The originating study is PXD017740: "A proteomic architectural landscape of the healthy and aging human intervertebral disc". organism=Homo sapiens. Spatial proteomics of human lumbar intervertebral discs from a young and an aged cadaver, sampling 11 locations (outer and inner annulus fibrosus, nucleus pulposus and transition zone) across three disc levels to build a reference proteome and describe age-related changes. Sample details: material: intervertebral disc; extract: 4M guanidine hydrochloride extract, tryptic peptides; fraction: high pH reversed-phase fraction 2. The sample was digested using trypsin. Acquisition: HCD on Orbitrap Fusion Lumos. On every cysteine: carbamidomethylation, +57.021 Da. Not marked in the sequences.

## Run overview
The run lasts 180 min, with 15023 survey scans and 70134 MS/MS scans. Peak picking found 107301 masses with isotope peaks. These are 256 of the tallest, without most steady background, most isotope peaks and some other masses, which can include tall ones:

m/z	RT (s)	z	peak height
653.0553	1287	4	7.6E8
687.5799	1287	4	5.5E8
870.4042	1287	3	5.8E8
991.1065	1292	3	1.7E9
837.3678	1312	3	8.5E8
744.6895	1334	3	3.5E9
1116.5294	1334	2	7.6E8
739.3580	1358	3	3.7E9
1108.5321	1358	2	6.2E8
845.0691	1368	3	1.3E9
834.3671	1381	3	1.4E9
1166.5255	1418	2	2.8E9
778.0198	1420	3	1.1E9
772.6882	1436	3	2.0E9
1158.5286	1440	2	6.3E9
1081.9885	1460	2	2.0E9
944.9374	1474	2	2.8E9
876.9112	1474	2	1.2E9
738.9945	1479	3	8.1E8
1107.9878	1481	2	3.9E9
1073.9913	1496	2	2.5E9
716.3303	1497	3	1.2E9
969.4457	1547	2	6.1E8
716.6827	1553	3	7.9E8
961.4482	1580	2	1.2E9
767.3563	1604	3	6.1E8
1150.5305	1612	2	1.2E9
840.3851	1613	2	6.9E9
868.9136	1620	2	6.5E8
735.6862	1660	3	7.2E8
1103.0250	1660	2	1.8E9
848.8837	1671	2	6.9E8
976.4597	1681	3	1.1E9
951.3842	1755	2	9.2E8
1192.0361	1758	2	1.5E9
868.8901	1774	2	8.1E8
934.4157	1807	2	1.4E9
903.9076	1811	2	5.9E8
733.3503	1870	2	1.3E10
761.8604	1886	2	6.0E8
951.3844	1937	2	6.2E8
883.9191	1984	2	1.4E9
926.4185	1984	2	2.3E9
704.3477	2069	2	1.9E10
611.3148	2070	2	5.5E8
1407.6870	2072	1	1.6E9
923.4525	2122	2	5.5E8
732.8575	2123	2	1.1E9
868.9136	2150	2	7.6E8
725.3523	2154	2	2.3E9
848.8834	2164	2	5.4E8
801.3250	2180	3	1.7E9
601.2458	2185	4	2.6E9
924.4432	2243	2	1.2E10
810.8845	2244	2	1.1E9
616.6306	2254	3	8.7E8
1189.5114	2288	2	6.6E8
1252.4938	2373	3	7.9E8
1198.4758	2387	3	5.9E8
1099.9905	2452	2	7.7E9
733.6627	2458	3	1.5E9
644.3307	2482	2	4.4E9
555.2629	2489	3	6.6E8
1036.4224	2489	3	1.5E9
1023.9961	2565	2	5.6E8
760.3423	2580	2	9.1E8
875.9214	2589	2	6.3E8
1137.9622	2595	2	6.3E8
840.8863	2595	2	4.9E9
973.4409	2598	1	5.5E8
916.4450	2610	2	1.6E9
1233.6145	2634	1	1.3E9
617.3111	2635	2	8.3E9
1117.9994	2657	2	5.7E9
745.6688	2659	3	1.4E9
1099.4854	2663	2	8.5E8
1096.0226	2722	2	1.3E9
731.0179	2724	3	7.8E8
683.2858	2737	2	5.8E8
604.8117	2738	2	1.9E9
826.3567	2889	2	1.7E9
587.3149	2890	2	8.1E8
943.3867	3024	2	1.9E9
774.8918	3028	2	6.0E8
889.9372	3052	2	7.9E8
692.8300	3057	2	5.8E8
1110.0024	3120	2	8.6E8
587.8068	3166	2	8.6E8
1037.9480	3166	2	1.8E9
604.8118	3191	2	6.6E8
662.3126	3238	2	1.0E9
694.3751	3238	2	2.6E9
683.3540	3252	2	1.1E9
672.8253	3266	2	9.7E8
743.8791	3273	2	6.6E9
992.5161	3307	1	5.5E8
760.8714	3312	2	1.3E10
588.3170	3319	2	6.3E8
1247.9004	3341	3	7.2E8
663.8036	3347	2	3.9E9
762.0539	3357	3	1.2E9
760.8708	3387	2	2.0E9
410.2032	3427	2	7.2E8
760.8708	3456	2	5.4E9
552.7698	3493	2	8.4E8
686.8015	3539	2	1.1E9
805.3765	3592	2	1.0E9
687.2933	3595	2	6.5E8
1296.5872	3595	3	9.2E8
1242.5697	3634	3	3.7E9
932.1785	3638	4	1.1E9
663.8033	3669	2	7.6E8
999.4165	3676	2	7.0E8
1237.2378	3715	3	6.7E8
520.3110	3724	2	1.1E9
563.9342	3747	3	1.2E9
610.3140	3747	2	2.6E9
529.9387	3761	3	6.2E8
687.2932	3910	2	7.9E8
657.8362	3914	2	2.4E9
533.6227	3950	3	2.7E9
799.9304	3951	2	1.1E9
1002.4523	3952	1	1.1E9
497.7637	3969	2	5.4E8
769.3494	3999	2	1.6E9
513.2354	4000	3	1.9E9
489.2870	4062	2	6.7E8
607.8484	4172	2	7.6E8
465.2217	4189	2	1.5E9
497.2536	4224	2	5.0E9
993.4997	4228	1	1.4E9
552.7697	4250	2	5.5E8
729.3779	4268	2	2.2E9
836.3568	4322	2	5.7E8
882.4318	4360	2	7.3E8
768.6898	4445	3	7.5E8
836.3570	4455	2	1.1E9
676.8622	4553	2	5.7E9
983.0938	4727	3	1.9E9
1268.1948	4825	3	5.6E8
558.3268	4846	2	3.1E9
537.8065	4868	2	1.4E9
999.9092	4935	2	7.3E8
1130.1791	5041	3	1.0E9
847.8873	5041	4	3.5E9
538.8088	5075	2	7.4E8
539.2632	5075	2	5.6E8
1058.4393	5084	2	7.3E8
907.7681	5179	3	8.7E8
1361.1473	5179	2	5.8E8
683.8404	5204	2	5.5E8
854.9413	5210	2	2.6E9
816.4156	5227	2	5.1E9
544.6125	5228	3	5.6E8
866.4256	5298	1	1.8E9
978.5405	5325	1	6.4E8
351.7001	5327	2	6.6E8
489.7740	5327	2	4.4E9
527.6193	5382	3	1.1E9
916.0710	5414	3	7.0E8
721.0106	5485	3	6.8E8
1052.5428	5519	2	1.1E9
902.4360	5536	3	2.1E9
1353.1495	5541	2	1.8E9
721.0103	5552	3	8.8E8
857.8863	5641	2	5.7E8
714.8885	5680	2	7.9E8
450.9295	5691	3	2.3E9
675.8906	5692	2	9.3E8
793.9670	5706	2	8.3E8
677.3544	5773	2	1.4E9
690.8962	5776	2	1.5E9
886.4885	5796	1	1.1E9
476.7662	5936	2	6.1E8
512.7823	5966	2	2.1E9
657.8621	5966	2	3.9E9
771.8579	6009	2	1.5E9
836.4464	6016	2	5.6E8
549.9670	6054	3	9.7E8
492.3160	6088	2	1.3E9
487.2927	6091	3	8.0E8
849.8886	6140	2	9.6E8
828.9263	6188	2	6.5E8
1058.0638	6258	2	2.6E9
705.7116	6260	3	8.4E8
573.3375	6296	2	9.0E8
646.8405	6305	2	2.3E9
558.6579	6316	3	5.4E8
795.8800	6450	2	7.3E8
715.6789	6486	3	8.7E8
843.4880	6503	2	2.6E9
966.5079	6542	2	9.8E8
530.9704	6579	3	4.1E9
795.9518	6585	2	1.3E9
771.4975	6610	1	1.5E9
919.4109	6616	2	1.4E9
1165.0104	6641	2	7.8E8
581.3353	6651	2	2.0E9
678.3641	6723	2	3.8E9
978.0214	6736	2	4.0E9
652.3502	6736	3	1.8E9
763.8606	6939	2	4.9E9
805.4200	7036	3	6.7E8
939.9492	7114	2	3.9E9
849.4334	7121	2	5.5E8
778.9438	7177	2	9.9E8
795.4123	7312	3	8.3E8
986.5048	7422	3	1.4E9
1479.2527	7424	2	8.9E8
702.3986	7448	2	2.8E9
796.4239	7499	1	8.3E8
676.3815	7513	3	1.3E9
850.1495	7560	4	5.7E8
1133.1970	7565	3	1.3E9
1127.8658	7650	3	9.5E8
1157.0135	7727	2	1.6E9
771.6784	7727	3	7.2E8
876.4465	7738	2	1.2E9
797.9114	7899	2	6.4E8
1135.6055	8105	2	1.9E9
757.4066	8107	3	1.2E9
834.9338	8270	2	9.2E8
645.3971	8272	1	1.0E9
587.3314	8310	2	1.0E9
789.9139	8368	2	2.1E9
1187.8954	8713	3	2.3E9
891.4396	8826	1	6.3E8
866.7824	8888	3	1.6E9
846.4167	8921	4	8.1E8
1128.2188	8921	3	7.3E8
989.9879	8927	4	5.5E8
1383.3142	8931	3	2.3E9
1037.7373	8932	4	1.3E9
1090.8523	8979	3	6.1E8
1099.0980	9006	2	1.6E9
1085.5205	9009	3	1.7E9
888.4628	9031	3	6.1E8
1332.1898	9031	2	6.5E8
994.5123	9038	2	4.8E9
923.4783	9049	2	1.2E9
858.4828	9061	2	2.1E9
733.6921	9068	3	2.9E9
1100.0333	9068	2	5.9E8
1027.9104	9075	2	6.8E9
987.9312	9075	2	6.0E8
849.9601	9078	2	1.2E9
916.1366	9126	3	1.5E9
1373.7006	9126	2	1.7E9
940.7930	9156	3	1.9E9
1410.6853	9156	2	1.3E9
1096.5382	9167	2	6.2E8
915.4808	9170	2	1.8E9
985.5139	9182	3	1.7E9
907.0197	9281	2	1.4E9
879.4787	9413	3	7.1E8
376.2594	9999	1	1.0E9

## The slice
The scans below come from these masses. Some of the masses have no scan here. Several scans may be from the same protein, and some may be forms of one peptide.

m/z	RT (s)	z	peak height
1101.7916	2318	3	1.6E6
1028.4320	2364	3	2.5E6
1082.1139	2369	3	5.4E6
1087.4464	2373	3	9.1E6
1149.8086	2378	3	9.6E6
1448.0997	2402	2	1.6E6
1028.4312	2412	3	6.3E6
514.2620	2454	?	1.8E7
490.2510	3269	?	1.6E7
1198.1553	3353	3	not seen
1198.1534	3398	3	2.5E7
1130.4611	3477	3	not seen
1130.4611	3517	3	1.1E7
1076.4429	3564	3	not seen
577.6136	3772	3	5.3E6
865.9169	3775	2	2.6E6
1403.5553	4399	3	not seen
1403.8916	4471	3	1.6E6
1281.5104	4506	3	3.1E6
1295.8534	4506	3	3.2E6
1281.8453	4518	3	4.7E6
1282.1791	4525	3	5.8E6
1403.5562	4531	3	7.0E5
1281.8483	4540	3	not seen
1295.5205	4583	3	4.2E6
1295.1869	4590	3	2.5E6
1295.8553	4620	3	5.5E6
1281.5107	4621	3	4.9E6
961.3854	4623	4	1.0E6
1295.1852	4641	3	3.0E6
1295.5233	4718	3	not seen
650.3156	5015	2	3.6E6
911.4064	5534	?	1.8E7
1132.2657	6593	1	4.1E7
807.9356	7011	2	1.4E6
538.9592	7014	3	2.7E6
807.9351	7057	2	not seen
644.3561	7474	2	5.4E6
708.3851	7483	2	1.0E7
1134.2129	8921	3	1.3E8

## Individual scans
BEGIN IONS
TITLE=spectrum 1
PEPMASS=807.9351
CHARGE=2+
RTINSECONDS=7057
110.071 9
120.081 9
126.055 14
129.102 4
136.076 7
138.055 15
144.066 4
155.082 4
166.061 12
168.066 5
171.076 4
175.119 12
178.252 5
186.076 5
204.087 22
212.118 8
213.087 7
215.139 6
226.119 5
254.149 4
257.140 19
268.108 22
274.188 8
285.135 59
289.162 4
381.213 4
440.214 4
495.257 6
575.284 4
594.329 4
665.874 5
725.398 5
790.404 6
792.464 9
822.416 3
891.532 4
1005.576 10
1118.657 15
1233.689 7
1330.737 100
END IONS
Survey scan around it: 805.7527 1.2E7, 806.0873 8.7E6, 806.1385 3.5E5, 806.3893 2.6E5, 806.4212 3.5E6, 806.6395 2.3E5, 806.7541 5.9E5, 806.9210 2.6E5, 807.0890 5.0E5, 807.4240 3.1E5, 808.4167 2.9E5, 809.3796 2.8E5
Peak labels:
175.119	y1 +R
274.188	y2 +V
792.464	y6
891.532	y7 +V
1005.576	y8 +N
1118.657	y9 +I
1233.689	y10 +D
1330.737	y11 +P
665.874	y11(2+)
285.135	b2 +FH
725.398	y12-18(2+)
257.140	a2
213.087	PD internal
440.214	PDIN internal
110.071	imm. H
120.081	imm. F
136.076	imm. Y
Proposed peptide: FHPDINVYIIEVR - very high
From: Versican core protein (VCAN, P13611)

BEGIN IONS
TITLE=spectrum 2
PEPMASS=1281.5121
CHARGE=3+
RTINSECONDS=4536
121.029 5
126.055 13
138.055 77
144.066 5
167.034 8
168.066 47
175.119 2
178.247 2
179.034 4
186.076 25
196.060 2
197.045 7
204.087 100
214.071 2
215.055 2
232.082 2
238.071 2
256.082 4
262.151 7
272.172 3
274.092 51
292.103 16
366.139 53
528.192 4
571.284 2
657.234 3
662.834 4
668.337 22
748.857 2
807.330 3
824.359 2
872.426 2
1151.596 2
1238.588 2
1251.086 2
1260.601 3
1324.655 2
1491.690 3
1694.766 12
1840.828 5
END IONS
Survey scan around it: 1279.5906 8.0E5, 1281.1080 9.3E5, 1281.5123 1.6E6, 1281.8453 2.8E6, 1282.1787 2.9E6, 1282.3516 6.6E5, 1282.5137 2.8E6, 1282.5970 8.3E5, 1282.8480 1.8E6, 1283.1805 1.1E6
Peak labels:
175.119	y1 +R
262.151	y2 +S
571.284	y5 +PPD
668.337	y6 +P
872.426	y8 +GF
824.359	b7
807.330	b7-17
138.055	HexNAc fragment
144.066	HexNAc fragment
168.066	HexNAc-2H2O
186.076	HexNAc-H2O
204.087	HexNAc
274.092	NeuAc-H2O
292.103	NeuAc
366.139	HexHexNAc
528.192	Hex2HexNAc
657.234	HexHexNAcNeuAc
1491.690	Y0
1694.766	Y1
1840.828	Y1+Fuc
Proposed peptide: FEN[Glycan:HexNAc4Hex5Fuc1NeuAc2]QTGFPPPDSR - high
From: Versican core protein (VCAN, P13611)

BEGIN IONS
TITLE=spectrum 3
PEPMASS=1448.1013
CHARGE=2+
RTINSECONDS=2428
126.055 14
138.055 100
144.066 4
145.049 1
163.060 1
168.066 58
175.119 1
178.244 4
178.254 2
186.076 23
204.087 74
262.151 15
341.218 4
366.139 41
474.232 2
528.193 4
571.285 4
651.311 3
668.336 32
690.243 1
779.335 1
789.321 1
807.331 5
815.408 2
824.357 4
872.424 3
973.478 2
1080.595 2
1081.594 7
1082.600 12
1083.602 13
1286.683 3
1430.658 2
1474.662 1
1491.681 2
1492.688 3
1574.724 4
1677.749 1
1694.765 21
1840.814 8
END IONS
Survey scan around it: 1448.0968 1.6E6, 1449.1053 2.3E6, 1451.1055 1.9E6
Peak labels:
175.119	y1 +R
262.151	y2 +S
474.232	y4 +PD
571.285	y5 +P
668.336	y6 +P
815.408	y7 +F
872.424	y8 +G
973.478	y9 +T
824.357	b7
651.311	y6-17
807.331	b7-17
138.055	HexNAc fragment
144.066	HexNAc fragment
168.066	HexNAc-2H2O
186.076	HexNAc-H2O
204.087	HexNAc
366.139	HexHexNAc
528.193	Hex2HexNAc
1491.681	Y0
1694.765	Y1
1840.814	Y1+Fuc
1492.688	Y0 13C
Proposed peptide: FEN[Glycan:HexNAc3Hex4Fuc1]QTGFPPPDSR - high
From: Versican core protein (VCAN, P13611)

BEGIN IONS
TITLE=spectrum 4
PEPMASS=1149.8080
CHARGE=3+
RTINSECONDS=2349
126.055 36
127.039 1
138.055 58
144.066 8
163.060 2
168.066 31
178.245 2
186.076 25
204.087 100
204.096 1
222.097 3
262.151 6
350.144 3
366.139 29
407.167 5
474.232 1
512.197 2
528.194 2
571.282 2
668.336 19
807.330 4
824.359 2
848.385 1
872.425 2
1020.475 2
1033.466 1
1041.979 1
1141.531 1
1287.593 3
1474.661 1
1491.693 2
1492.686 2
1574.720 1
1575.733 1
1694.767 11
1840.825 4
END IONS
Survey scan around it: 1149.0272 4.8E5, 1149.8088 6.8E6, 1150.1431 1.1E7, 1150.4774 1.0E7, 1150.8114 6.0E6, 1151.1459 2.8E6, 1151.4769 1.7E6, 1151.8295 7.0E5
Peak labels:
262.151	y2 +SR
474.232	y4 +PD
571.282	y5 +P
668.336	y6 +P
872.425	y8 +GF
824.359	b7
807.330	b7-17
138.055	HexNAc fragment
144.066	HexNAc fragment
168.066	HexNAc-2H2O
186.076	HexNAc-H2O
204.087	HexNAc
366.139	HexHexNAc
512.197	HexHexNAcFuc
528.194	Hex2HexNAc
1491.693	Y0
1694.767	Y1
1840.825	Y1+Fuc
1492.686	Y0 13C
Proposed peptide: FENQTGFPPPDSR carrying about 1956 Da of N-glycan of unsettled composition - high
From: Versican core protein (VCAN, P13611)

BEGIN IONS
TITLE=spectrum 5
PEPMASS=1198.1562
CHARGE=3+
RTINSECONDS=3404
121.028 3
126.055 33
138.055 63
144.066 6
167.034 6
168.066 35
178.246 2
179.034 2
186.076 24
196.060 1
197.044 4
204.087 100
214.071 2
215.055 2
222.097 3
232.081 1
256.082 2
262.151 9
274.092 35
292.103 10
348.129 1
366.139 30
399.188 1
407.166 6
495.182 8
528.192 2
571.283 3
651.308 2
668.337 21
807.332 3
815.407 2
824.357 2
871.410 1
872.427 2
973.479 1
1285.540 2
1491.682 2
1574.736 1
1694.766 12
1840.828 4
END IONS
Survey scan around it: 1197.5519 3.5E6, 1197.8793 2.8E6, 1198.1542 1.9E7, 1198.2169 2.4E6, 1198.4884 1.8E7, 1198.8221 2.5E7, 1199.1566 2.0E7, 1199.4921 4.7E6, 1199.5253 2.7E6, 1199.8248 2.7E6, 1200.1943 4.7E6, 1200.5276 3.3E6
Peak labels:
262.151	y2 +SR
571.283	y5 +PPD
668.337	y6 +P
815.407	y7 +F
872.427	y8 +G
973.479	y9 +T
824.357	b7
651.308	y6-17
807.332	b7-17
138.055	HexNAc fragment
144.066	HexNAc fragment
168.066	HexNAc-2H2O
186.076	HexNAc-H2O
204.087	HexNAc
274.092	NeuAc-H2O
292.103	NeuAc
366.139	HexHexNAc
528.192	Hex2HexNAc
1491.682	Y0
1694.766	Y1
1840.828	Y1+Fuc
Proposed peptide: FEN[Glycan:HexNAc5Hex4Fuc1NeuAc1]QTGFPPPDSR - high
From: Versican core protein (VCAN, P13611)

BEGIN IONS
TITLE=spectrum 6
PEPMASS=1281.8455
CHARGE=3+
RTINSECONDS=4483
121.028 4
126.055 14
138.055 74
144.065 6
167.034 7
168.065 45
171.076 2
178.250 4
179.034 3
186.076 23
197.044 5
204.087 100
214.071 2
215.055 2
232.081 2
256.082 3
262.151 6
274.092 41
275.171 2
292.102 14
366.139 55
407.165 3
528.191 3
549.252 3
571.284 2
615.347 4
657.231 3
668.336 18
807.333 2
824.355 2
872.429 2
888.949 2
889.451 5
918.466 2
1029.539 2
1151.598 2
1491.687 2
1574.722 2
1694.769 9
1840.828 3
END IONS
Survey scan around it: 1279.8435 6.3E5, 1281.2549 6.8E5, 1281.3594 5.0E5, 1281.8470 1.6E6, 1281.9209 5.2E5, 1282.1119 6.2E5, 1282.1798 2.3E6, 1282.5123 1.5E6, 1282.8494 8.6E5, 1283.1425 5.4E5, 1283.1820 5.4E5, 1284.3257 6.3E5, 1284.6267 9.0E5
Peak labels:
262.151	y2 +SR
571.284	y5 +PPD
668.336	y6 +P
872.429	y8 +GF
824.355	b7
807.333	b7-17
138.055	HexNAc fragment
144.065	HexNAc fragment
168.065	HexNAc-2H2O
186.076	HexNAc-H2O
204.087	HexNAc
274.092	NeuAc-H2O
292.102	NeuAc
366.139	HexHexNAc
528.191	Hex2HexNAc
657.231	HexHexNAcNeuAc
1491.687	Y0
1694.769	Y1
1840.828	Y1+Fuc
Proposed peptide: FEN[Glycan:HexNAc4Hex5Fuc1NeuAc2]QTGFPPPDSR as its M+1 isotope - high
From: Versican core protein (VCAN, P13611)

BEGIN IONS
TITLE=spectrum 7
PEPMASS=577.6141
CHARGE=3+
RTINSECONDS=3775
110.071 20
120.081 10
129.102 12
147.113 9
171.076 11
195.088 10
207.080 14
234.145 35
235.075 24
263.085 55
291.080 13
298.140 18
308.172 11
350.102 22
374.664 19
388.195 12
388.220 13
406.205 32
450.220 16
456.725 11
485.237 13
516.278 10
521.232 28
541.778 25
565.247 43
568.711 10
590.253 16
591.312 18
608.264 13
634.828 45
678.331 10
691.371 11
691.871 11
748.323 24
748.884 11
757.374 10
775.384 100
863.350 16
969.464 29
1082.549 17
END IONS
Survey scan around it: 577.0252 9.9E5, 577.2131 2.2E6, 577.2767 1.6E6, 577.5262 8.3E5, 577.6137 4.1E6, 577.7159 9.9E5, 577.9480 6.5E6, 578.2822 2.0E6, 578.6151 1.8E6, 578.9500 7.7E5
Peak labels:
147.113	y1 +K
234.145	y2 +S
450.220	y4 +SE
565.247	y5 +D
678.331	y6 +I
775.384	y7 +P
388.195	y7(2+)
456.725	y8(2+) +H
969.464	y9 +G
485.237	y9(2+)
1082.549	y10 +I
541.778	y10(2+)
591.312	y11(2+) +V
634.828	y12(2+) +S
691.371	y13(2+) +L
748.884	y14(2+) +D
235.075	b2 +M[Oxidation]S
350.102	b3 +D
129.102	y1-18
757.374	y7-18
171.076	b2-64
207.080	a2
195.088	GH internal
308.172	IGH internal
110.071	imm. H
691.871	y13(2+) 13C
Proposed peptide: M[Oxidation]SDLSVIGHPIDSESK - very high
From: Versican core protein (VCAN, P13611)

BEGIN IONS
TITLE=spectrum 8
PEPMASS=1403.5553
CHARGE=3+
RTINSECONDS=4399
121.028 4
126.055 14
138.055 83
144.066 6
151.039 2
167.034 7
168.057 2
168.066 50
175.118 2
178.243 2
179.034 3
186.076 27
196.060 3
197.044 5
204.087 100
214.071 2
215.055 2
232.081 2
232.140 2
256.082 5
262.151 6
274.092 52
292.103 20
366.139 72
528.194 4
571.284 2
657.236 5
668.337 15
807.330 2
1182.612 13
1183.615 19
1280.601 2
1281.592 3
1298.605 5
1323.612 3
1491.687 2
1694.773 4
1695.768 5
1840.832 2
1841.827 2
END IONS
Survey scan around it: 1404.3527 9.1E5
Peak labels:
175.118	y1 +R
262.151	y2 +S
571.284	y5 +PPD
668.337	y6 +P
807.330	b7-17
138.055	HexNAc fragment
144.066	HexNAc fragment
168.066	HexNAc-2H2O
186.076	HexNAc-H2O
204.087	HexNAc
274.092	NeuAc-H2O
292.103	NeuAc
366.139	HexHexNAc
528.194	Hex2HexNAc
657.236	HexHexNAcNeuAc
1491.687	Y0
1694.773	Y1
1840.832	Y1+Fuc
1695.768	Y1 13C
1841.827	Y1+Fuc 13C
Proposed peptide: FEN[Glycan:HexNAc5Hex6Fuc1NeuAc2]QTGFPPPDSR as its M+1 isotope - high
From: Versican core protein (VCAN, P13611)

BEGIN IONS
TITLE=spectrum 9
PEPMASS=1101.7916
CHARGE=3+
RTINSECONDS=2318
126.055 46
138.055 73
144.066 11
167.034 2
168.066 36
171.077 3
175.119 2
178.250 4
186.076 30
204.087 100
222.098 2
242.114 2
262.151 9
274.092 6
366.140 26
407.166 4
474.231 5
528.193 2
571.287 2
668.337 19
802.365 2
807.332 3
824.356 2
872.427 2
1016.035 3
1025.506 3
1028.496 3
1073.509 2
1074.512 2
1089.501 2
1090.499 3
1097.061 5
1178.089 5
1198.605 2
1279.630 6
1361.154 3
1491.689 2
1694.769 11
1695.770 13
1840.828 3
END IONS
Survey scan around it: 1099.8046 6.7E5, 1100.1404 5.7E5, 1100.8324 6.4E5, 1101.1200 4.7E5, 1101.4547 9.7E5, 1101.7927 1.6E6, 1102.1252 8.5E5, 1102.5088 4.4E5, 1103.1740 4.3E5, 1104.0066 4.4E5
Peak labels:
175.119	y1 +R
262.151	y2 +S
474.231	y4 +PD
571.287	y5 +P
668.337	y6 +P
872.427	y8 +GF
824.356	b7
807.332	b7-17
138.055	HexNAc fragment
144.066	HexNAc fragment
168.066	HexNAc-2H2O
186.076	HexNAc-H2O
204.087	HexNAc
366.140	HexHexNAc
528.193	Hex2HexNAc
1491.689	Y0
1694.769	Y1
1840.828	Y1+Fuc
1695.770	Y1 13C
Proposed peptide: FENQTGFPPPDSR with an N-glycan of about 1810 Da, composition not settled, taking the precursor as the M+2 isotope peak - high
From: Versican core protein (VCAN, P13611)

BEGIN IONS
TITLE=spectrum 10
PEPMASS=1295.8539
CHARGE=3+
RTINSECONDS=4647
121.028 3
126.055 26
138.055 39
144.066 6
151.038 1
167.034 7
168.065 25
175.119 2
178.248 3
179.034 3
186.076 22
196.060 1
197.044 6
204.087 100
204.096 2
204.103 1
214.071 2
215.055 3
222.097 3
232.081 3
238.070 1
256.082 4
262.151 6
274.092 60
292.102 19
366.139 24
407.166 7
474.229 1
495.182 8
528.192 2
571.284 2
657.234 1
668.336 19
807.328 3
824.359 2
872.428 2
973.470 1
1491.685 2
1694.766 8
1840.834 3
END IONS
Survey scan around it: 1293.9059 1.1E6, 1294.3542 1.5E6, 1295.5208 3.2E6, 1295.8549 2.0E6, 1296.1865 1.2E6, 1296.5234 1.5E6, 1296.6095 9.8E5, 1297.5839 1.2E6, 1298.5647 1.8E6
Peak labels:
175.119	y1 +R
262.151	y2 +S
474.229	y4 +PD
571.284	y5 +P
668.336	y6 +P
872.428	y8 +GF
973.470	y9 +T
824.359	b7
807.328	b7-17
138.055	HexNAc fragment
144.066	HexNAc fragment
168.065	HexNAc-2H2O
186.076	HexNAc-H2O
204.087	HexNAc
274.092	NeuAc-H2O
292.102	NeuAc
366.139	HexHexNAc
528.192	Hex2HexNAc
657.234	HexHexNAcNeuAc
1491.685	Y0
1694.766	Y1
1840.834	Y1+Fuc
Proposed peptide: FEN[Glycan:HexNAc5Hex4Fuc1NeuAc2]QTGFPPPDSR as its M+2 isotope - high
From: Versican core protein (VCAN, P13611)

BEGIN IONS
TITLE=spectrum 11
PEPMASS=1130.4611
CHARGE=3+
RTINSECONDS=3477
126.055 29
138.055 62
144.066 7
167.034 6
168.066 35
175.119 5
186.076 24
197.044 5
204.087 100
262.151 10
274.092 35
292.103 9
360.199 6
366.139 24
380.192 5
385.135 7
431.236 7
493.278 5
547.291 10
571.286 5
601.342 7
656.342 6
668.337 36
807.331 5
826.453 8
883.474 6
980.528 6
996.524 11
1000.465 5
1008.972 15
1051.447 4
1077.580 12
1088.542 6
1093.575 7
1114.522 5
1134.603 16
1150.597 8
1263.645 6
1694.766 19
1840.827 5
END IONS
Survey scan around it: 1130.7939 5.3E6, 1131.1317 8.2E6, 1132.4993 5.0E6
Peak labels:
175.119	y1 +R
262.151	y2 +S
571.286	y5 +PPD
668.337	y6 +P
807.331	b7-17
1000.465	b9-18
138.055	HexNAc fragment
144.066	HexNAc fragment
168.066	HexNAc-2H2O
186.076	HexNAc-H2O
204.087	HexNAc
274.092	NeuAc-H2O
292.103	NeuAc
366.139	HexHexNAc
1694.766	Y1
1840.827	Y1+Fuc
Proposed peptide: FEN[Glycan:HexNAc4Hex4Fuc1NeuAc1]QTGFPPPDSR - high
From: Versican core protein (VCAN, P13611)

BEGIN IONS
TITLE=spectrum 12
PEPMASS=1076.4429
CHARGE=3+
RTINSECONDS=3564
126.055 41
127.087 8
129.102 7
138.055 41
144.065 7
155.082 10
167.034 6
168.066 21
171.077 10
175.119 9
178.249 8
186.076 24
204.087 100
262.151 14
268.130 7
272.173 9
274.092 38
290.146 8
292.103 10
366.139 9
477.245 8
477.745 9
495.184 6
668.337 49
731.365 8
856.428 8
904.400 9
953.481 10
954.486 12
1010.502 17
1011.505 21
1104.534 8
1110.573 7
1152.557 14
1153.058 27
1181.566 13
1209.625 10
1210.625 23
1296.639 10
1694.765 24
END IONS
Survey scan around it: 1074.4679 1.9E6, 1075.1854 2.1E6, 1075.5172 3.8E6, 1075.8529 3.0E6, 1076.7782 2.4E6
Peak labels: no assignments
Proposed peptide: none found

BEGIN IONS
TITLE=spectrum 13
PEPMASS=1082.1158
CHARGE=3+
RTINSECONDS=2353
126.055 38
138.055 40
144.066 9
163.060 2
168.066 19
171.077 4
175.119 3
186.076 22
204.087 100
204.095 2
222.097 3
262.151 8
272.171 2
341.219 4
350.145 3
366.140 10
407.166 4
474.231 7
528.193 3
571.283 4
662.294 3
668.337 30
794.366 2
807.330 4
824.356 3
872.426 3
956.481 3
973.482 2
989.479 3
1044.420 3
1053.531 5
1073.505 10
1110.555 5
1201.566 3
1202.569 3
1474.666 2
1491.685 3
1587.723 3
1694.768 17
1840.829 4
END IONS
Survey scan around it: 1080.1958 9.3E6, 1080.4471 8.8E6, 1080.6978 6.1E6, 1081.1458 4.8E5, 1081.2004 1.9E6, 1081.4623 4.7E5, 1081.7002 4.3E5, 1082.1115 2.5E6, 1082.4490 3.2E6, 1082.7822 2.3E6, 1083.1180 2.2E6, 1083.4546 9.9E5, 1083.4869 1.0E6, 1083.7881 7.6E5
Peak labels:
175.119	y1 +R
262.151	y2 +S
474.231	y4 +PD
571.283	y5 +P
668.337	y6 +P
872.426	y8 +GF
973.482	y9 +T
824.356	b7
807.330	b7-17
138.055	HexNAc fragment
144.066	HexNAc fragment
168.066	HexNAc-2H2O
186.076	HexNAc-H2O
204.087	HexNAc
366.140	HexHexNAc
528.193	Hex2HexNAc
1491.685	Y0
1694.768	Y1
1840.829	Y1+Fuc
Proposed peptide: FENQTGFPPPDSR, glycosylated (about 1753 Da of glycan, composition uncertain) - high
From: Versican core protein (VCAN, P13611)

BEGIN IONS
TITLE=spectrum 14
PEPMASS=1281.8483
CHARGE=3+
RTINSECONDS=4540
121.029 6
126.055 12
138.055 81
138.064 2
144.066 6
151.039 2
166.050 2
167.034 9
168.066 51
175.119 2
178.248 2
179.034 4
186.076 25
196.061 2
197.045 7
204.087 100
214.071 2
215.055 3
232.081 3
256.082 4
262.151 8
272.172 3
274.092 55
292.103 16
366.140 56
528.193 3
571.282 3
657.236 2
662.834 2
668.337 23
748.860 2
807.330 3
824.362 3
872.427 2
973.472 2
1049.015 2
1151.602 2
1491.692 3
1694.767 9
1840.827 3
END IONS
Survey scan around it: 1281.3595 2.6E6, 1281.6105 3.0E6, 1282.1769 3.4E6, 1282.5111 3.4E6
Peak labels:
175.119	y1 +R
262.151	y2 +S
571.282	y5 +PPD
668.337	y6 +P
872.427	y8 +GF
973.472	y9 +T
824.362	b7
807.330	b7-17
138.055	HexNAc fragment
144.066	HexNAc fragment
168.066	HexNAc-2H2O
186.076	HexNAc-H2O
204.087	HexNAc
274.092	NeuAc-H2O
292.103	NeuAc
366.140	HexHexNAc
528.193	Hex2HexNAc
657.236	HexHexNAcNeuAc
1491.692	Y0
1694.767	Y1
1840.827	Y1+Fuc
Proposed peptide: FEN[Glycan:HexNAc4Hex5Fuc1NeuAc2]QTGFPPPDSR as its M+1 isotope - high
From: Versican core protein (VCAN, P13611)

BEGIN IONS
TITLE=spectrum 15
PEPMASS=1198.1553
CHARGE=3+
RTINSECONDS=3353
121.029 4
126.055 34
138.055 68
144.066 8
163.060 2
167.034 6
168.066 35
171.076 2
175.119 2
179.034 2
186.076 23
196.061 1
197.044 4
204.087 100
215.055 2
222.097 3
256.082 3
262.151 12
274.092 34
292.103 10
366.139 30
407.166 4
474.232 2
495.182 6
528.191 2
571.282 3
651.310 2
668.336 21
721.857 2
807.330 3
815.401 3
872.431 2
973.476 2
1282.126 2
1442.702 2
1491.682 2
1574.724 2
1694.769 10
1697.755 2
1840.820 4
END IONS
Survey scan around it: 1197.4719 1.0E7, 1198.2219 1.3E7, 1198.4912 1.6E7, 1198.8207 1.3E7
Peak labels:
175.119	y1 +R
262.151	y2 +S
474.232	y4 +PD
571.282	y5 +P
668.336	y6 +P
815.401	y7 +F
872.431	y8 +G
973.476	y9 +T
651.310	y6-17
807.330	b7-17
138.055	HexNAc fragment
144.066	HexNAc fragment
168.066	HexNAc-2H2O
186.076	HexNAc-H2O
204.087	HexNAc
274.092	NeuAc-H2O
292.103	NeuAc
366.139	HexHexNAc
528.191	Hex2HexNAc
1491.682	Y0
1694.769	Y1
1840.820	Y1+Fuc
Proposed peptide: FEN[Glycan:HexNAc5Hex4Fuc1NeuAc1]QTGFPPPDSR - high
From: Versican core protein (VCAN, P13611)

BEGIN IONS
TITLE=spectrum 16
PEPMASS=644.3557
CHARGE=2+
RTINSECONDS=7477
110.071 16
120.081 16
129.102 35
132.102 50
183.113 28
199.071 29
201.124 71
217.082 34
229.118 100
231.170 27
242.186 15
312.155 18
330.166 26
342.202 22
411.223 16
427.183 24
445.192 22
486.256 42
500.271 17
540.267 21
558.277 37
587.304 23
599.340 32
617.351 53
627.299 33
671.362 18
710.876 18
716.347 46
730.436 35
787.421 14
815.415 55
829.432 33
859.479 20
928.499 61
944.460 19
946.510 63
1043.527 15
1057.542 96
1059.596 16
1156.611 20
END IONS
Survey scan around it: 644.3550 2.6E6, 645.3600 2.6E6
Peak labels:
132.102	y1 +L
231.170	y2 +V
617.351	y5 +KEE
730.436	y6 +I
859.479	y7 +E
946.510	y8 +S
1059.596	y9 +I
229.118	b2 +LD
342.202	b3 +I
558.277	b5 +SE
671.362	b6 +I
928.499	b8 +KE
1057.542	b9 +E
1156.611	b10 +V
599.340	y5-18
411.223	b4-18
540.267	b5-18
201.124	a2
199.071	SE-18 internal
217.082	SE internal
242.186	IK internal
312.155	ISE-18 internal
330.166	ISE internal
445.192	DISE internal
486.256	KEEV internal
500.271	EIKE internal
Proposed peptide: LDISEIKEEVL - very high
From: Versican core protein (VCAN, P13611)

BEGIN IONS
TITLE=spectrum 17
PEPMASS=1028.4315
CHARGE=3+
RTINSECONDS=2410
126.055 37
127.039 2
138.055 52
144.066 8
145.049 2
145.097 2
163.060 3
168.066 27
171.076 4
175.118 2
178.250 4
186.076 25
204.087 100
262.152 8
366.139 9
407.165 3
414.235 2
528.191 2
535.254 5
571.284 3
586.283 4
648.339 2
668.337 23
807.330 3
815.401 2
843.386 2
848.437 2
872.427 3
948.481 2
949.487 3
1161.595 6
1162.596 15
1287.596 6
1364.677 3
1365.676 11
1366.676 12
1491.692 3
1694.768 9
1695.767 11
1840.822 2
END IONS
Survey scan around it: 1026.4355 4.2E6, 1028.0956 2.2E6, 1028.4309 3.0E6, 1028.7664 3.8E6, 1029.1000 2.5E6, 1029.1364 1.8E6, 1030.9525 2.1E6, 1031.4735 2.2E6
Peak labels:
175.118	y1 +R
262.152	y2 +S
571.284	y5 +PPD
668.337	y6 +P
815.401	y7 +F
872.427	y8 +G
807.330	b7-17
138.055	HexNAc fragment
144.066	HexNAc fragment
168.066	HexNAc-2H2O
186.076	HexNAc-H2O
204.087	HexNAc
366.139	HexHexNAc
528.191	Hex2HexNAc
1491.692	Y0
1694.768	Y1
1840.822	Y1+Fuc
1695.767	Y1 13C
Proposed peptide: FENQTGFPPPDSR carrying about 1591 Da of N-glycan of unsettled composition, taking the precursor as the M+1 isotope peak - high
From: Versican core protein (VCAN, P13611)

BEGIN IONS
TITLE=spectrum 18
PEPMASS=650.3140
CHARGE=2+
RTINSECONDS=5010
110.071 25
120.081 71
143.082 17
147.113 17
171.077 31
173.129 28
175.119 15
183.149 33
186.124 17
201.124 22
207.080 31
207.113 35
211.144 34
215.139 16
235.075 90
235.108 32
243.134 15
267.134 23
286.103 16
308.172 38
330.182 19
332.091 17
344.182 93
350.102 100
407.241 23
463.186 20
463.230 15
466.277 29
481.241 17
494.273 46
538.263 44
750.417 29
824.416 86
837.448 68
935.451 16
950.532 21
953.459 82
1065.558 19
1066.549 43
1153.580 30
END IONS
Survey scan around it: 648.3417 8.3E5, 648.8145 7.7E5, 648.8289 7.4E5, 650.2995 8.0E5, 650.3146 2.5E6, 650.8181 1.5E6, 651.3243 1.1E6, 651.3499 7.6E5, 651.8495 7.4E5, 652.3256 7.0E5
Relative to scan 7, the neutral mass is about 431.21 Da lighter. The peaks in common include scan 7's b2 and b3. Moved by the same mass: scan 7's y7 to 344.182 (y3 here), y9 to 538.263 (y5 here).
Peak labels:
344.182	y3 +PID
481.241	y4 +H
538.263	y5 +G
750.417	y7 +VI
837.448	y8 +S
950.532	y9 +L
1065.558	y10 +D
235.075	b2 +M[Oxidation]S
350.102	b3 +D
463.186	b4 +L
463.230	y4-18
171.077	b2-64
286.103	b3-64
332.091	b3-18
207.080	a2
173.129	LS-28 internal
183.149	PI-28 internal
201.124	LS internal
211.144	PI internal
308.172	IGH internal
407.241	VIGH internal
110.071	imm. H
Proposed peptide: M[Oxidation]SDLSVIGHPID - very high
From: Versican core protein (VCAN, P13611)

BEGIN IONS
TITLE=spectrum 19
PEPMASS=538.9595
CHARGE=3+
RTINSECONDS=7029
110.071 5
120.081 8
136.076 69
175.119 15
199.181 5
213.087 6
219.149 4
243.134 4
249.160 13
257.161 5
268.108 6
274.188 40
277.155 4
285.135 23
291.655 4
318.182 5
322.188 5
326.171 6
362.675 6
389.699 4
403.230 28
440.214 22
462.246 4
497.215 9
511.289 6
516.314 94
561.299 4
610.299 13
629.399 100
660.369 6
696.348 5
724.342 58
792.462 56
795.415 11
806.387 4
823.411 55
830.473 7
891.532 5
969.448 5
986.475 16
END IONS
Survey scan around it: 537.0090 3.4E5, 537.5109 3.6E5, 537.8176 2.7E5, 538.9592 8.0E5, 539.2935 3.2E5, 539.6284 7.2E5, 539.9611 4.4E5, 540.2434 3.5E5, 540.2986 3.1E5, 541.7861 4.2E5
Same neutral mass as scan 1, in a different charge state and at about the same time. The peaks in common include that scan's b2, y1, y2, y6 and y7.
Peak labels:
175.119	y1 +R
274.188	y2 +V
403.230	y3 +E
516.314	y4 +I
629.399	y5 +I
792.462	y6 +Y
891.532	y7 +V
285.135	b2 +FH
497.215	b4 +PD
610.299	b5 +I
724.342	b6 +N
362.675	b6(2+)
823.411	b7 +V
986.475	b8 +Y
257.161	y2-17
806.387	b7-17
969.448	b8-17
696.348	a6
795.415	a7
213.087	PD internal
243.134	IE internal
249.160	YI-28 internal
277.155	YI internal
326.171	PDI internal
440.214	PDIN internal
110.071	imm. H
120.081	imm. F
136.076	imm. Y
Proposed peptide: FHPDINVYIIEVR - very high
From: Versican core protein (VCAN, P13611)

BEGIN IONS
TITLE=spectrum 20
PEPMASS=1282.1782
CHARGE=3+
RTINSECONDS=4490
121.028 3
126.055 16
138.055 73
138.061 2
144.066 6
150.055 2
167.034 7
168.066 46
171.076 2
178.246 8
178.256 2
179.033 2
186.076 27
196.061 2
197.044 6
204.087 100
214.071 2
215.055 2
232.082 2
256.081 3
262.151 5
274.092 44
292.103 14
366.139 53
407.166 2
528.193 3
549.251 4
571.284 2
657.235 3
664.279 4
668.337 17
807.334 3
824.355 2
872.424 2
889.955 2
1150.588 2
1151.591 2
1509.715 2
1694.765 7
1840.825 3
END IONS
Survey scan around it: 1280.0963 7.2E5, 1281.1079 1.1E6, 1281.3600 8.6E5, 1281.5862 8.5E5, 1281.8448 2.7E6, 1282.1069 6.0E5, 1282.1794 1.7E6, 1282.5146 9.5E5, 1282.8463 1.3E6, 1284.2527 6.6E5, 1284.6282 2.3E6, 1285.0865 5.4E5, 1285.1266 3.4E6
Peak labels:
262.151	y2 +SR
571.284	y5 +PPD
668.337	y6 +P
872.424	y8 +GF
824.355	b7
807.334	b7-17
138.055	HexNAc fragment
144.066	HexNAc fragment
168.066	HexNAc-2H2O
186.076	HexNAc-H2O
204.087	HexNAc
274.092	NeuAc-H2O
292.103	NeuAc
366.139	HexHexNAc
528.193	Hex2HexNAc
657.235	HexHexNAcNeuAc
1694.765	Y1
1840.825	Y1+Fuc
Proposed peptide: FEN[Glycan:HexNAc4Hex5Fuc1NeuAc2]QTGFPPPDSR as its M+2 isotope - high
From: Versican core protein (VCAN, P13611)

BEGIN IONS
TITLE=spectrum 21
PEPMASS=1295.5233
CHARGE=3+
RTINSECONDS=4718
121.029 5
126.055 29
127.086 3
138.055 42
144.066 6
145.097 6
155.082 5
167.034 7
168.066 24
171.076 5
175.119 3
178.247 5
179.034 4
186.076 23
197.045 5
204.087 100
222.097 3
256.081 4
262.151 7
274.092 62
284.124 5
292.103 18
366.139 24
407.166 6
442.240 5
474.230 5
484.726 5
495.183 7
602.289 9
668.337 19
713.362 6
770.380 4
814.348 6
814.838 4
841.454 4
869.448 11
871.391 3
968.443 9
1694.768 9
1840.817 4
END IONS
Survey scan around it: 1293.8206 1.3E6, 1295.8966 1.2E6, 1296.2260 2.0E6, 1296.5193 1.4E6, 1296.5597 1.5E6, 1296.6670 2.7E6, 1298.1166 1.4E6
Peak labels:
175.119	y1 +R
262.151	y2 +S
474.230	y4 +PD
668.337	y6 +PP
138.055	HexNAc fragment
144.066	HexNAc fragment
168.066	HexNAc-2H2O
186.076	HexNAc-H2O
204.087	HexNAc
274.092	NeuAc-H2O
292.103	NeuAc
366.139	HexHexNAc
1694.768	Y1
1840.817	Y1+Fuc
Proposed peptide: FEN[Glycan:HexNAc5Hex4Fuc1NeuAc2]QTGFPPPDSR as its M+1 isotope - high
From: Versican core protein (VCAN, P13611)

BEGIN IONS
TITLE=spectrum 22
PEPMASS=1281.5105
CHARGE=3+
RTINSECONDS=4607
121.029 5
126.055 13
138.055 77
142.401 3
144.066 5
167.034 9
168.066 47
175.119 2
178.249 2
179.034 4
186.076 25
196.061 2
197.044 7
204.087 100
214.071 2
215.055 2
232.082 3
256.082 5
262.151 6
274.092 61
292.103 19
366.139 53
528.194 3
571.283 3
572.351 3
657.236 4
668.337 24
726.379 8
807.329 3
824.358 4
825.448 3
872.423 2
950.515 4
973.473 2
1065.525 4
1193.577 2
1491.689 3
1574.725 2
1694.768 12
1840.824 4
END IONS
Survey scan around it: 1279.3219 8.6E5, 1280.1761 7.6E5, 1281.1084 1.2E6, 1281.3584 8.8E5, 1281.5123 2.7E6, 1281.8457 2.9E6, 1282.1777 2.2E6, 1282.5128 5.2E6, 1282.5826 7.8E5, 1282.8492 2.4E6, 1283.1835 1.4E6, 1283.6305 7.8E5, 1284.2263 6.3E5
Peak labels:
175.119	y1 +R
262.151	y2 +S
571.283	y5 +PPD
668.337	y6 +P
872.423	y8 +GF
973.473	y9 +T
824.358	b7
807.329	b7-17
138.055	HexNAc fragment
144.066	HexNAc fragment
168.066	HexNAc-2H2O
186.076	HexNAc-H2O
204.087	HexNAc
274.092	NeuAc-H2O
292.103	NeuAc
366.139	HexHexNAc
528.194	Hex2HexNAc
657.236	HexHexNAcNeuAc
1491.689	Y0
1694.768	Y1
1840.824	Y1+Fuc
Proposed peptide: FEN[Glycan:HexNAc4Hex5Fuc1NeuAc2]QTGFPPPDSR - high
From: Versican core protein (VCAN, P13611)

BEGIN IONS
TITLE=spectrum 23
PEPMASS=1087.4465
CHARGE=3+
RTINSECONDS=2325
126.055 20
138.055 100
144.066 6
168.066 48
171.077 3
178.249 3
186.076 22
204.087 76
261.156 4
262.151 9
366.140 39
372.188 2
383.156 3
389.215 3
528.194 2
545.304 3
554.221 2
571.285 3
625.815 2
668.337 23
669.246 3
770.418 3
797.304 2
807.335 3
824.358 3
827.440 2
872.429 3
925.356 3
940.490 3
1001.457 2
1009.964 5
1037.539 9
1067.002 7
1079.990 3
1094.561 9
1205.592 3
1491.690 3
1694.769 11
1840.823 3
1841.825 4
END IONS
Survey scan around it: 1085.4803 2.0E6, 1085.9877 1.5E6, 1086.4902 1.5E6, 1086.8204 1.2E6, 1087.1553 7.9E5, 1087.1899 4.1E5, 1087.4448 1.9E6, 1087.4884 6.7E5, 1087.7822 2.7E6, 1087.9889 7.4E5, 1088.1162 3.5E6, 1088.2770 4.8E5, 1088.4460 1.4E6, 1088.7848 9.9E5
Peak labels:
262.151	y2 +SR
571.285	y5 +PPD
668.337	y6 +P
872.429	y8 +GF
824.358	b7
807.335	b7-17
138.055	HexNAc fragment
144.066	HexNAc fragment
168.066	HexNAc-2H2O
186.076	HexNAc-H2O
204.087	HexNAc
366.140	HexHexNAc
528.194	Hex2HexNAc
1491.690	Y0
1694.769	Y1
1840.823	Y1+Fuc
1841.825	Y1+Fuc 13C
Proposed peptide: FEN[Glycan:HexNAc4Hex5Fuc1]QTGFPPPDSR - high
From: Versican core protein (VCAN, P13611)

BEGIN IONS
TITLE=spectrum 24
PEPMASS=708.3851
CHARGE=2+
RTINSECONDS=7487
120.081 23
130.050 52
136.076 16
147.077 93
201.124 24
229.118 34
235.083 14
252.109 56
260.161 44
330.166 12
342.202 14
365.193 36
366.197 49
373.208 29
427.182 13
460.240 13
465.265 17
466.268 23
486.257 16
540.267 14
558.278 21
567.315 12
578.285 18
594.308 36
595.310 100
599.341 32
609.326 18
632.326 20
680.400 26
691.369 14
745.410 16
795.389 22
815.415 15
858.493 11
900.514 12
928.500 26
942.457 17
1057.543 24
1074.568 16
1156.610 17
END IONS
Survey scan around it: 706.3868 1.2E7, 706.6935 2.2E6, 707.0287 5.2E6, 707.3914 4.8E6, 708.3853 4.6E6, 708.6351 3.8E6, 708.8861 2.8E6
Relative to scan 16, this peptide measures about 128.06 Da heavier. The peaks in common include scan 16's b2, b3, b5, b8, b9 and b10. Shifted by that mass: that scan's y1 to 260.161 (y2 here), y5 to 745.410 (y6 here), y6 to 858.493 (y7 here), y8 to 1074.568 (y9 here).
Peak labels:
147.077	y1 +Q
260.161	y2 +L
745.410	y6
373.208	y6(2+)
858.493	y7 +I
1074.568	y9 +SE
229.118	b2 +LD
342.202	b3 +I
558.278	b5 +SE
928.500	b8 +IKE
1057.543	b9 +E
1156.610	b10 +V
130.050	y1-17
540.267	b5-18
201.124	a2
330.166	ISE internal
486.257	KEEV internal
Proposed peptide: LDISEIKEEVLQ - very high
From: Versican core protein (VCAN, P13611)

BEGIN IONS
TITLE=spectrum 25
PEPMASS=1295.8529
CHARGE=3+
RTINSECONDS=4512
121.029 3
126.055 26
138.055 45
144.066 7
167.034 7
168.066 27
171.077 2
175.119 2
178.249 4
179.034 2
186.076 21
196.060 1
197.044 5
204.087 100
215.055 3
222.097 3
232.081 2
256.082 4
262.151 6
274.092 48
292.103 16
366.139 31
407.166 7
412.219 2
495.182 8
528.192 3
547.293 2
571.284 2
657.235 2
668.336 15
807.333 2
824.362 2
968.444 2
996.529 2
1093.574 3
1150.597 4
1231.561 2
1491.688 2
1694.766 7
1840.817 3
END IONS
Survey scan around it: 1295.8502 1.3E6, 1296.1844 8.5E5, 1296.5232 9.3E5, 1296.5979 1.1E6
Peak labels:
175.119	y1 +R
262.151	y2 +S
571.284	y5 +PPD
668.336	y6 +P
824.362	b7
807.333	b7-17
138.055	HexNAc fragment
144.066	HexNAc fragment
168.066	HexNAc-2H2O
186.076	HexNAc-H2O
204.087	HexNAc
274.092	NeuAc-H2O
292.103	NeuAc
366.139	HexHexNAc
528.192	Hex2HexNAc
657.235	HexHexNAcNeuAc
1491.688	Y0
1694.766	Y1
1840.817	Y1+Fuc
Proposed peptide: FEN[Glycan:HexNAc5Hex4Fuc1NeuAc2]QTGFPPPDSR as its M+2 isotope - high
From: Versican core protein (VCAN, P13611)

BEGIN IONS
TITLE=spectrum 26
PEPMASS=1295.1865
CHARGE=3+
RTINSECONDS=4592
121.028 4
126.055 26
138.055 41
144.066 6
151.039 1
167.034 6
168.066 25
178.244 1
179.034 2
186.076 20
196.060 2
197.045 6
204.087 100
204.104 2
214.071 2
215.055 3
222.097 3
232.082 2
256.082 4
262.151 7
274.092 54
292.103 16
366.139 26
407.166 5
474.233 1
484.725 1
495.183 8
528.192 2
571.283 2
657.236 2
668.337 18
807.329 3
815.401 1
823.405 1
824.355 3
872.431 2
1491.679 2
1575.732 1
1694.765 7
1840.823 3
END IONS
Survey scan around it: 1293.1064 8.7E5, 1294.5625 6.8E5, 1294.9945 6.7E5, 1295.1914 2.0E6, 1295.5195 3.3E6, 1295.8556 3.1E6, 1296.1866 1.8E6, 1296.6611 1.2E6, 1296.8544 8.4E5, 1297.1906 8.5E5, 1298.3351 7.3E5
Peak labels:
262.151	y2 +SR
474.233	y4 +PD
571.283	y5 +P
668.337	y6 +P
815.401	y7 +F
872.431	y8 +G
824.355	b7
807.329	b7-17
138.055	HexNAc fragment
144.066	HexNAc fragment
168.066	HexNAc-2H2O
186.076	HexNAc-H2O
204.087	HexNAc
274.092	NeuAc-H2O
292.103	NeuAc
366.139	HexHexNAc
528.192	Hex2HexNAc
657.236	HexHexNAcNeuAc
1491.679	Y0
1694.765	Y1
1840.823	Y1+Fuc
Proposed peptide: FEN[Glycan:HexNAc5Hex4Fuc1NeuAc2]QTGFPPPDSR - high
From: Versican core protein (VCAN, P13611)

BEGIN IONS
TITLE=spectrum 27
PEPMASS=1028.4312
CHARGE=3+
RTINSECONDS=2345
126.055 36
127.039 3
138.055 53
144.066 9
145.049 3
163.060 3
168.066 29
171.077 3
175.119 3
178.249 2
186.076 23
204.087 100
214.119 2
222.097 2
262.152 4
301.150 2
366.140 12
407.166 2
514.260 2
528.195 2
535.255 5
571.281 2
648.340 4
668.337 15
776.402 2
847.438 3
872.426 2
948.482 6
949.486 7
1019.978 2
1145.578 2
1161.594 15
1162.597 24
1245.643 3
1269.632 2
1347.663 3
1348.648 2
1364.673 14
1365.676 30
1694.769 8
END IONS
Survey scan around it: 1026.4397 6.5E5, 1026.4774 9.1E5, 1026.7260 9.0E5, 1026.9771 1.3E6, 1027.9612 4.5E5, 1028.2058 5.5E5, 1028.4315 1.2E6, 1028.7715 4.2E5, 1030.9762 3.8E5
Peak labels: no assignments
Proposed peptide: none found

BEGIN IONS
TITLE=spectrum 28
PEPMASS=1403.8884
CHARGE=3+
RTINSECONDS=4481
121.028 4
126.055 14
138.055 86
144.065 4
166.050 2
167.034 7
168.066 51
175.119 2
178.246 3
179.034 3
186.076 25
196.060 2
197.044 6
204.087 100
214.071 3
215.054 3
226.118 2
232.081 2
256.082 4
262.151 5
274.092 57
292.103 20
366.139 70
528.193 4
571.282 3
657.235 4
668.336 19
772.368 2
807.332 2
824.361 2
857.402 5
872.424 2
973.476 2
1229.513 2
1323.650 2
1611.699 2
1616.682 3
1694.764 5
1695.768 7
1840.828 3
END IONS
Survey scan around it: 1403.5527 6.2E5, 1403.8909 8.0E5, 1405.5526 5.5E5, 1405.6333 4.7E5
Peak labels:
175.119	y1 +R
262.151	y2 +S
571.282	y5 +PPD
668.336	y6 +P
872.424	y8 +GF
973.476	y9 +T
824.361	b7
807.332	b7-17
138.055	HexNAc fragment
144.065	HexNAc fragment
168.066	HexNAc-2H2O
186.076	HexNAc-H2O
204.087	HexNAc
274.092	NeuAc-H2O
292.103	NeuAc
366.139	HexHexNAc
528.193	Hex2HexNAc
657.235	HexHexNAcNeuAc
1694.764	Y1
1840.828	Y1+Fuc
1695.768	Y1 13C
Proposed peptide: FEN[Glycan:HexNAc5Hex6Fuc1NeuAc2]QTGFPPPDSR as its M+2 isotope - high
From: Versican core protein (VCAN, P13611)

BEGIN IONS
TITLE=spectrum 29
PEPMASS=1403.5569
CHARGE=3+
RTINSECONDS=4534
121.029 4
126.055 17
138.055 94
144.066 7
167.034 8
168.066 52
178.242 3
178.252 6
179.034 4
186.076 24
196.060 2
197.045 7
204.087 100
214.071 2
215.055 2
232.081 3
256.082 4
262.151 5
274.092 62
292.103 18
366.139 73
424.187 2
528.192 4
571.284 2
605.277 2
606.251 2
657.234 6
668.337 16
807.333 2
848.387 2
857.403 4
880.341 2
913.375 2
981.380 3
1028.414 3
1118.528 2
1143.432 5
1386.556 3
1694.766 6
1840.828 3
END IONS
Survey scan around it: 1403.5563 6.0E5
Peak labels:
262.151	y2 +SR
571.284	y5 +PPD
668.337	y6 +P
807.333	b7-17
138.055	HexNAc fragment
144.066	HexNAc fragment
168.066	HexNAc-2H2O
186.076	HexNAc-H2O
204.087	HexNAc
274.092	NeuAc-H2O
292.103	NeuAc
366.139	HexHexNAc
528.192	Hex2HexNAc
657.234	HexHexNAcNeuAc
1694.766	Y1
1840.828	Y1+Fuc
Proposed peptide: FEN[Glycan:HexNAc5Hex6Fuc1NeuAc2]QTGFPPPDSR as its M+1 isotope - high
From: Versican core protein (VCAN, P13611)

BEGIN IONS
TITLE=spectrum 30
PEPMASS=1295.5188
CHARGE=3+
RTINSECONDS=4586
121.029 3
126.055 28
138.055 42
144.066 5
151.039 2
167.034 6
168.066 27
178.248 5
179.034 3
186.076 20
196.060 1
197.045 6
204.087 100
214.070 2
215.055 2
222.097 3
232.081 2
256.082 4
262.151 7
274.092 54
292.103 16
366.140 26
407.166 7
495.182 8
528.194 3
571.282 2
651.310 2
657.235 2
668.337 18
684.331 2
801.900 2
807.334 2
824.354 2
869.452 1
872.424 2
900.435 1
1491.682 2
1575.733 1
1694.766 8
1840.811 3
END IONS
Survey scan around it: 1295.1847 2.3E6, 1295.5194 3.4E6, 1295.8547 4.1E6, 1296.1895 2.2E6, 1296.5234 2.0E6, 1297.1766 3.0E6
Peak labels:
262.151	y2 +SR
571.282	y5 +PPD
668.337	y6 +P
872.424	y8 +GF
824.354	b7
651.310	y6-17
807.334	b7-17
138.055	HexNAc fragment
144.066	HexNAc fragment
168.066	HexNAc-2H2O
186.076	HexNAc-H2O
204.087	HexNAc
274.092	NeuAc-H2O
292.103	NeuAc
366.140	HexHexNAc
528.194	Hex2HexNAc
657.235	HexHexNAcNeuAc
1491.682	Y0
1694.766	Y1
1840.811	Y1+Fuc
Proposed peptide: FEN[Glycan:HexNAc5Hex4Fuc1NeuAc2]QTGFPPPDSR as its M+1 isotope - high
From: Versican core protein (VCAN, P13611)

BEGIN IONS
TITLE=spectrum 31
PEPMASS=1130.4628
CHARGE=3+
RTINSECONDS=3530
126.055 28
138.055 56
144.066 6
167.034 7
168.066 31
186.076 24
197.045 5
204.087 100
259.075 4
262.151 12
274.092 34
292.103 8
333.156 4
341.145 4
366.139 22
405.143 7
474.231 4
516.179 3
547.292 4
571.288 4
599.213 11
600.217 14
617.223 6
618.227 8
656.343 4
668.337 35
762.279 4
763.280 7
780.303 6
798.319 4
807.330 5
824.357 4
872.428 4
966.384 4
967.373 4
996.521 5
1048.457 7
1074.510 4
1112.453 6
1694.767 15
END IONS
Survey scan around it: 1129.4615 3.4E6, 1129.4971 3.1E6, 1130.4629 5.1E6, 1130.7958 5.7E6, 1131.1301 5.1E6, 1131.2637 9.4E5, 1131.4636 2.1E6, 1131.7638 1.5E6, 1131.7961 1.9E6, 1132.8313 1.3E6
Peak labels: no assignments
Proposed peptide: not identified

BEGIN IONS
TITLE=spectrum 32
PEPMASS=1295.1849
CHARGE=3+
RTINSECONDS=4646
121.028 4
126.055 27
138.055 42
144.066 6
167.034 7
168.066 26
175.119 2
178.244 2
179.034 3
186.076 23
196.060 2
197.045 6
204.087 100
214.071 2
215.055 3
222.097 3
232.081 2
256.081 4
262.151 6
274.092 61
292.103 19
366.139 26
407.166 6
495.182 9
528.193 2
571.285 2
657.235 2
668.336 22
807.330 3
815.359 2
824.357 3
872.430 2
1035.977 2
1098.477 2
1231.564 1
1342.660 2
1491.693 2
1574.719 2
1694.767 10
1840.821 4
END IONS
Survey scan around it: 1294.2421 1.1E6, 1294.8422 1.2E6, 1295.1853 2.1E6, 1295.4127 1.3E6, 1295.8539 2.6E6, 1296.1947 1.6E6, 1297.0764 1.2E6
Peak labels:
175.119	y1 +R
262.151	y2 +S
571.285	y5 +PPD
668.336	y6 +P
872.430	y8 +GF
824.357	b7
807.330	b7-17
138.055	HexNAc fragment
144.066	HexNAc fragment
168.066	HexNAc-2H2O
186.076	HexNAc-H2O
204.087	HexNAc
274.092	NeuAc-H2O
292.103	NeuAc
366.139	HexHexNAc
528.193	Hex2HexNAc
657.235	HexHexNAcNeuAc
1491.693	Y0
1694.767	Y1
1840.821	Y1+Fuc
Proposed peptide: FEN[Glycan:HexNAc5Hex4Fuc1NeuAc2]QTGFPPPDSR - high
From: Versican core protein (VCAN, P13611)

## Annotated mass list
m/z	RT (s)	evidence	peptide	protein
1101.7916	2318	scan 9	FENQTGFPPPDSR, glycosylated (about 1810 Da of glycan, composition uncertain), taking the precursor as the M+2 isotope peak	VCAN
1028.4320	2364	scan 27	unlabelled	-
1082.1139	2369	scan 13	FENQTGFPPPDSR plus an N-glycan near 1753 Da; its composition is open	VCAN
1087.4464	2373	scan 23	FEN[Glycan:HexNAc4Hex5Fuc1]QTGFPPPDSR	VCAN
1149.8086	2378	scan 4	FENQTGFPPPDSR carrying about 1956 Da of N-glycan of unsettled composition	VCAN
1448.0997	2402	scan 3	FEN[Glycan:HexNAc3Hex4Fuc1]QTGFPPPDSR	VCAN
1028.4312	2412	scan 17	FENQTGFPPPDSR carrying about 1591 Da of N-glycan of unsettled composition, taking the precursor as the M+1 isotope peak	VCAN
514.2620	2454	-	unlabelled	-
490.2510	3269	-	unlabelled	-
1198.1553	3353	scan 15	FEN[Glycan:HexNAc5Hex4Fuc1NeuAc1]QTGFPPPDSR	VCAN
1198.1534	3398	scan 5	FEN[Glycan:HexNAc5Hex4Fuc1NeuAc1]QTGFPPPDSR	VCAN
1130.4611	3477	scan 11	FEN[Glycan:HexNAc4Hex4Fuc1NeuAc1]QTGFPPPDSR	VCAN
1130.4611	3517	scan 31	unlabelled	-
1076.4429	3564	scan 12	unlabelled	-
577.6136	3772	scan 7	M[Oxidation]SDLSVIGHPIDSESK	VCAN
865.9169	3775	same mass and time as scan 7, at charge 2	M[Oxidation]SDLSVIGHPIDSESK	VCAN
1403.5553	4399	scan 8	FEN[Glycan:HexNAc5Hex6Fuc1NeuAc2]QTGFPPPDSR as its M+1 isotope	VCAN
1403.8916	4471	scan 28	FEN[Glycan:HexNAc5Hex6Fuc1NeuAc2]QTGFPPPDSR as its M+2 isotope	VCAN
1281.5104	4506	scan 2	FEN[Glycan:HexNAc4Hex5Fuc1NeuAc2]QTGFPPPDSR	VCAN
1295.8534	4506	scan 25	FEN[Glycan:HexNAc5Hex4Fuc1NeuAc2]QTGFPPPDSR as its M+2 isotope	VCAN
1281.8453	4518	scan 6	FEN[Glycan:HexNAc4Hex5Fuc1NeuAc2]QTGFPPPDSR as its M+1 isotope	VCAN
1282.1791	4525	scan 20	FEN[Glycan:HexNAc4Hex5Fuc1NeuAc2]QTGFPPPDSR as its M+2 isotope	VCAN
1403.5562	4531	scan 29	FEN[Glycan:HexNAc5Hex6Fuc1NeuAc2]QTGFPPPDSR as its M+1 isotope	VCAN
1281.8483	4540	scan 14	FEN[Glycan:HexNAc4Hex5Fuc1NeuAc2]QTGFPPPDSR as its M+1 isotope	VCAN
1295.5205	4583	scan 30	FEN[Glycan:HexNAc5Hex4Fuc1NeuAc2]QTGFPPPDSR as its M+1 isotope	VCAN
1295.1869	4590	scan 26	FEN[Glycan:HexNAc5Hex4Fuc1NeuAc2]QTGFPPPDSR	VCAN
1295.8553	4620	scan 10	FEN[Glycan:HexNAc5Hex4Fuc1NeuAc2]QTGFPPPDSR as its M+2 isotope	VCAN
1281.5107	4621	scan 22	FEN[Glycan:HexNAc4Hex5Fuc1NeuAc2]QTGFPPPDSR	VCAN
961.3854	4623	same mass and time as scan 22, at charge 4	FEN[Glycan:HexNAc4Hex5Fuc1NeuAc2]QTGFPPPDSR	VCAN
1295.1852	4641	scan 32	FEN[Glycan:HexNAc5Hex4Fuc1NeuAc2]QTGFPPPDSR	VCAN
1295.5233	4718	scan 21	FEN[Glycan:HexNAc5Hex4Fuc1NeuAc2]QTGFPPPDSR as its M+1 isotope	VCAN
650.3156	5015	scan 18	M[Oxidation]SDLSVIGHPID	VCAN
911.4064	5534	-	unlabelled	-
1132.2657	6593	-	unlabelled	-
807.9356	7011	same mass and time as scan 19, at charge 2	FHPDINVYIIEVR	VCAN
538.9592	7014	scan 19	FHPDINVYIIEVR	VCAN
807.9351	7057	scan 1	FHPDINVYIIEVR	VCAN
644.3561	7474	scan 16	LDISEIKEEVL	VCAN
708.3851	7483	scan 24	LDISEIKEEVLQ	VCAN
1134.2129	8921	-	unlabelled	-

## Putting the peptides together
- Scans 1, 2, 3, 4, 5, 6, 7, 8, 9, 10, 11, 13, 14, 15, 16, 17, 18, 19, 20, 21, 22, 23, 24, 25, 26, 28, 29, 30 and 32: 6 peptides of Versican core protein (VCAN, P13611). These scans cover residues 328-340, 450-461, 1318-1330 and 1337-1352 of its 3396 residues.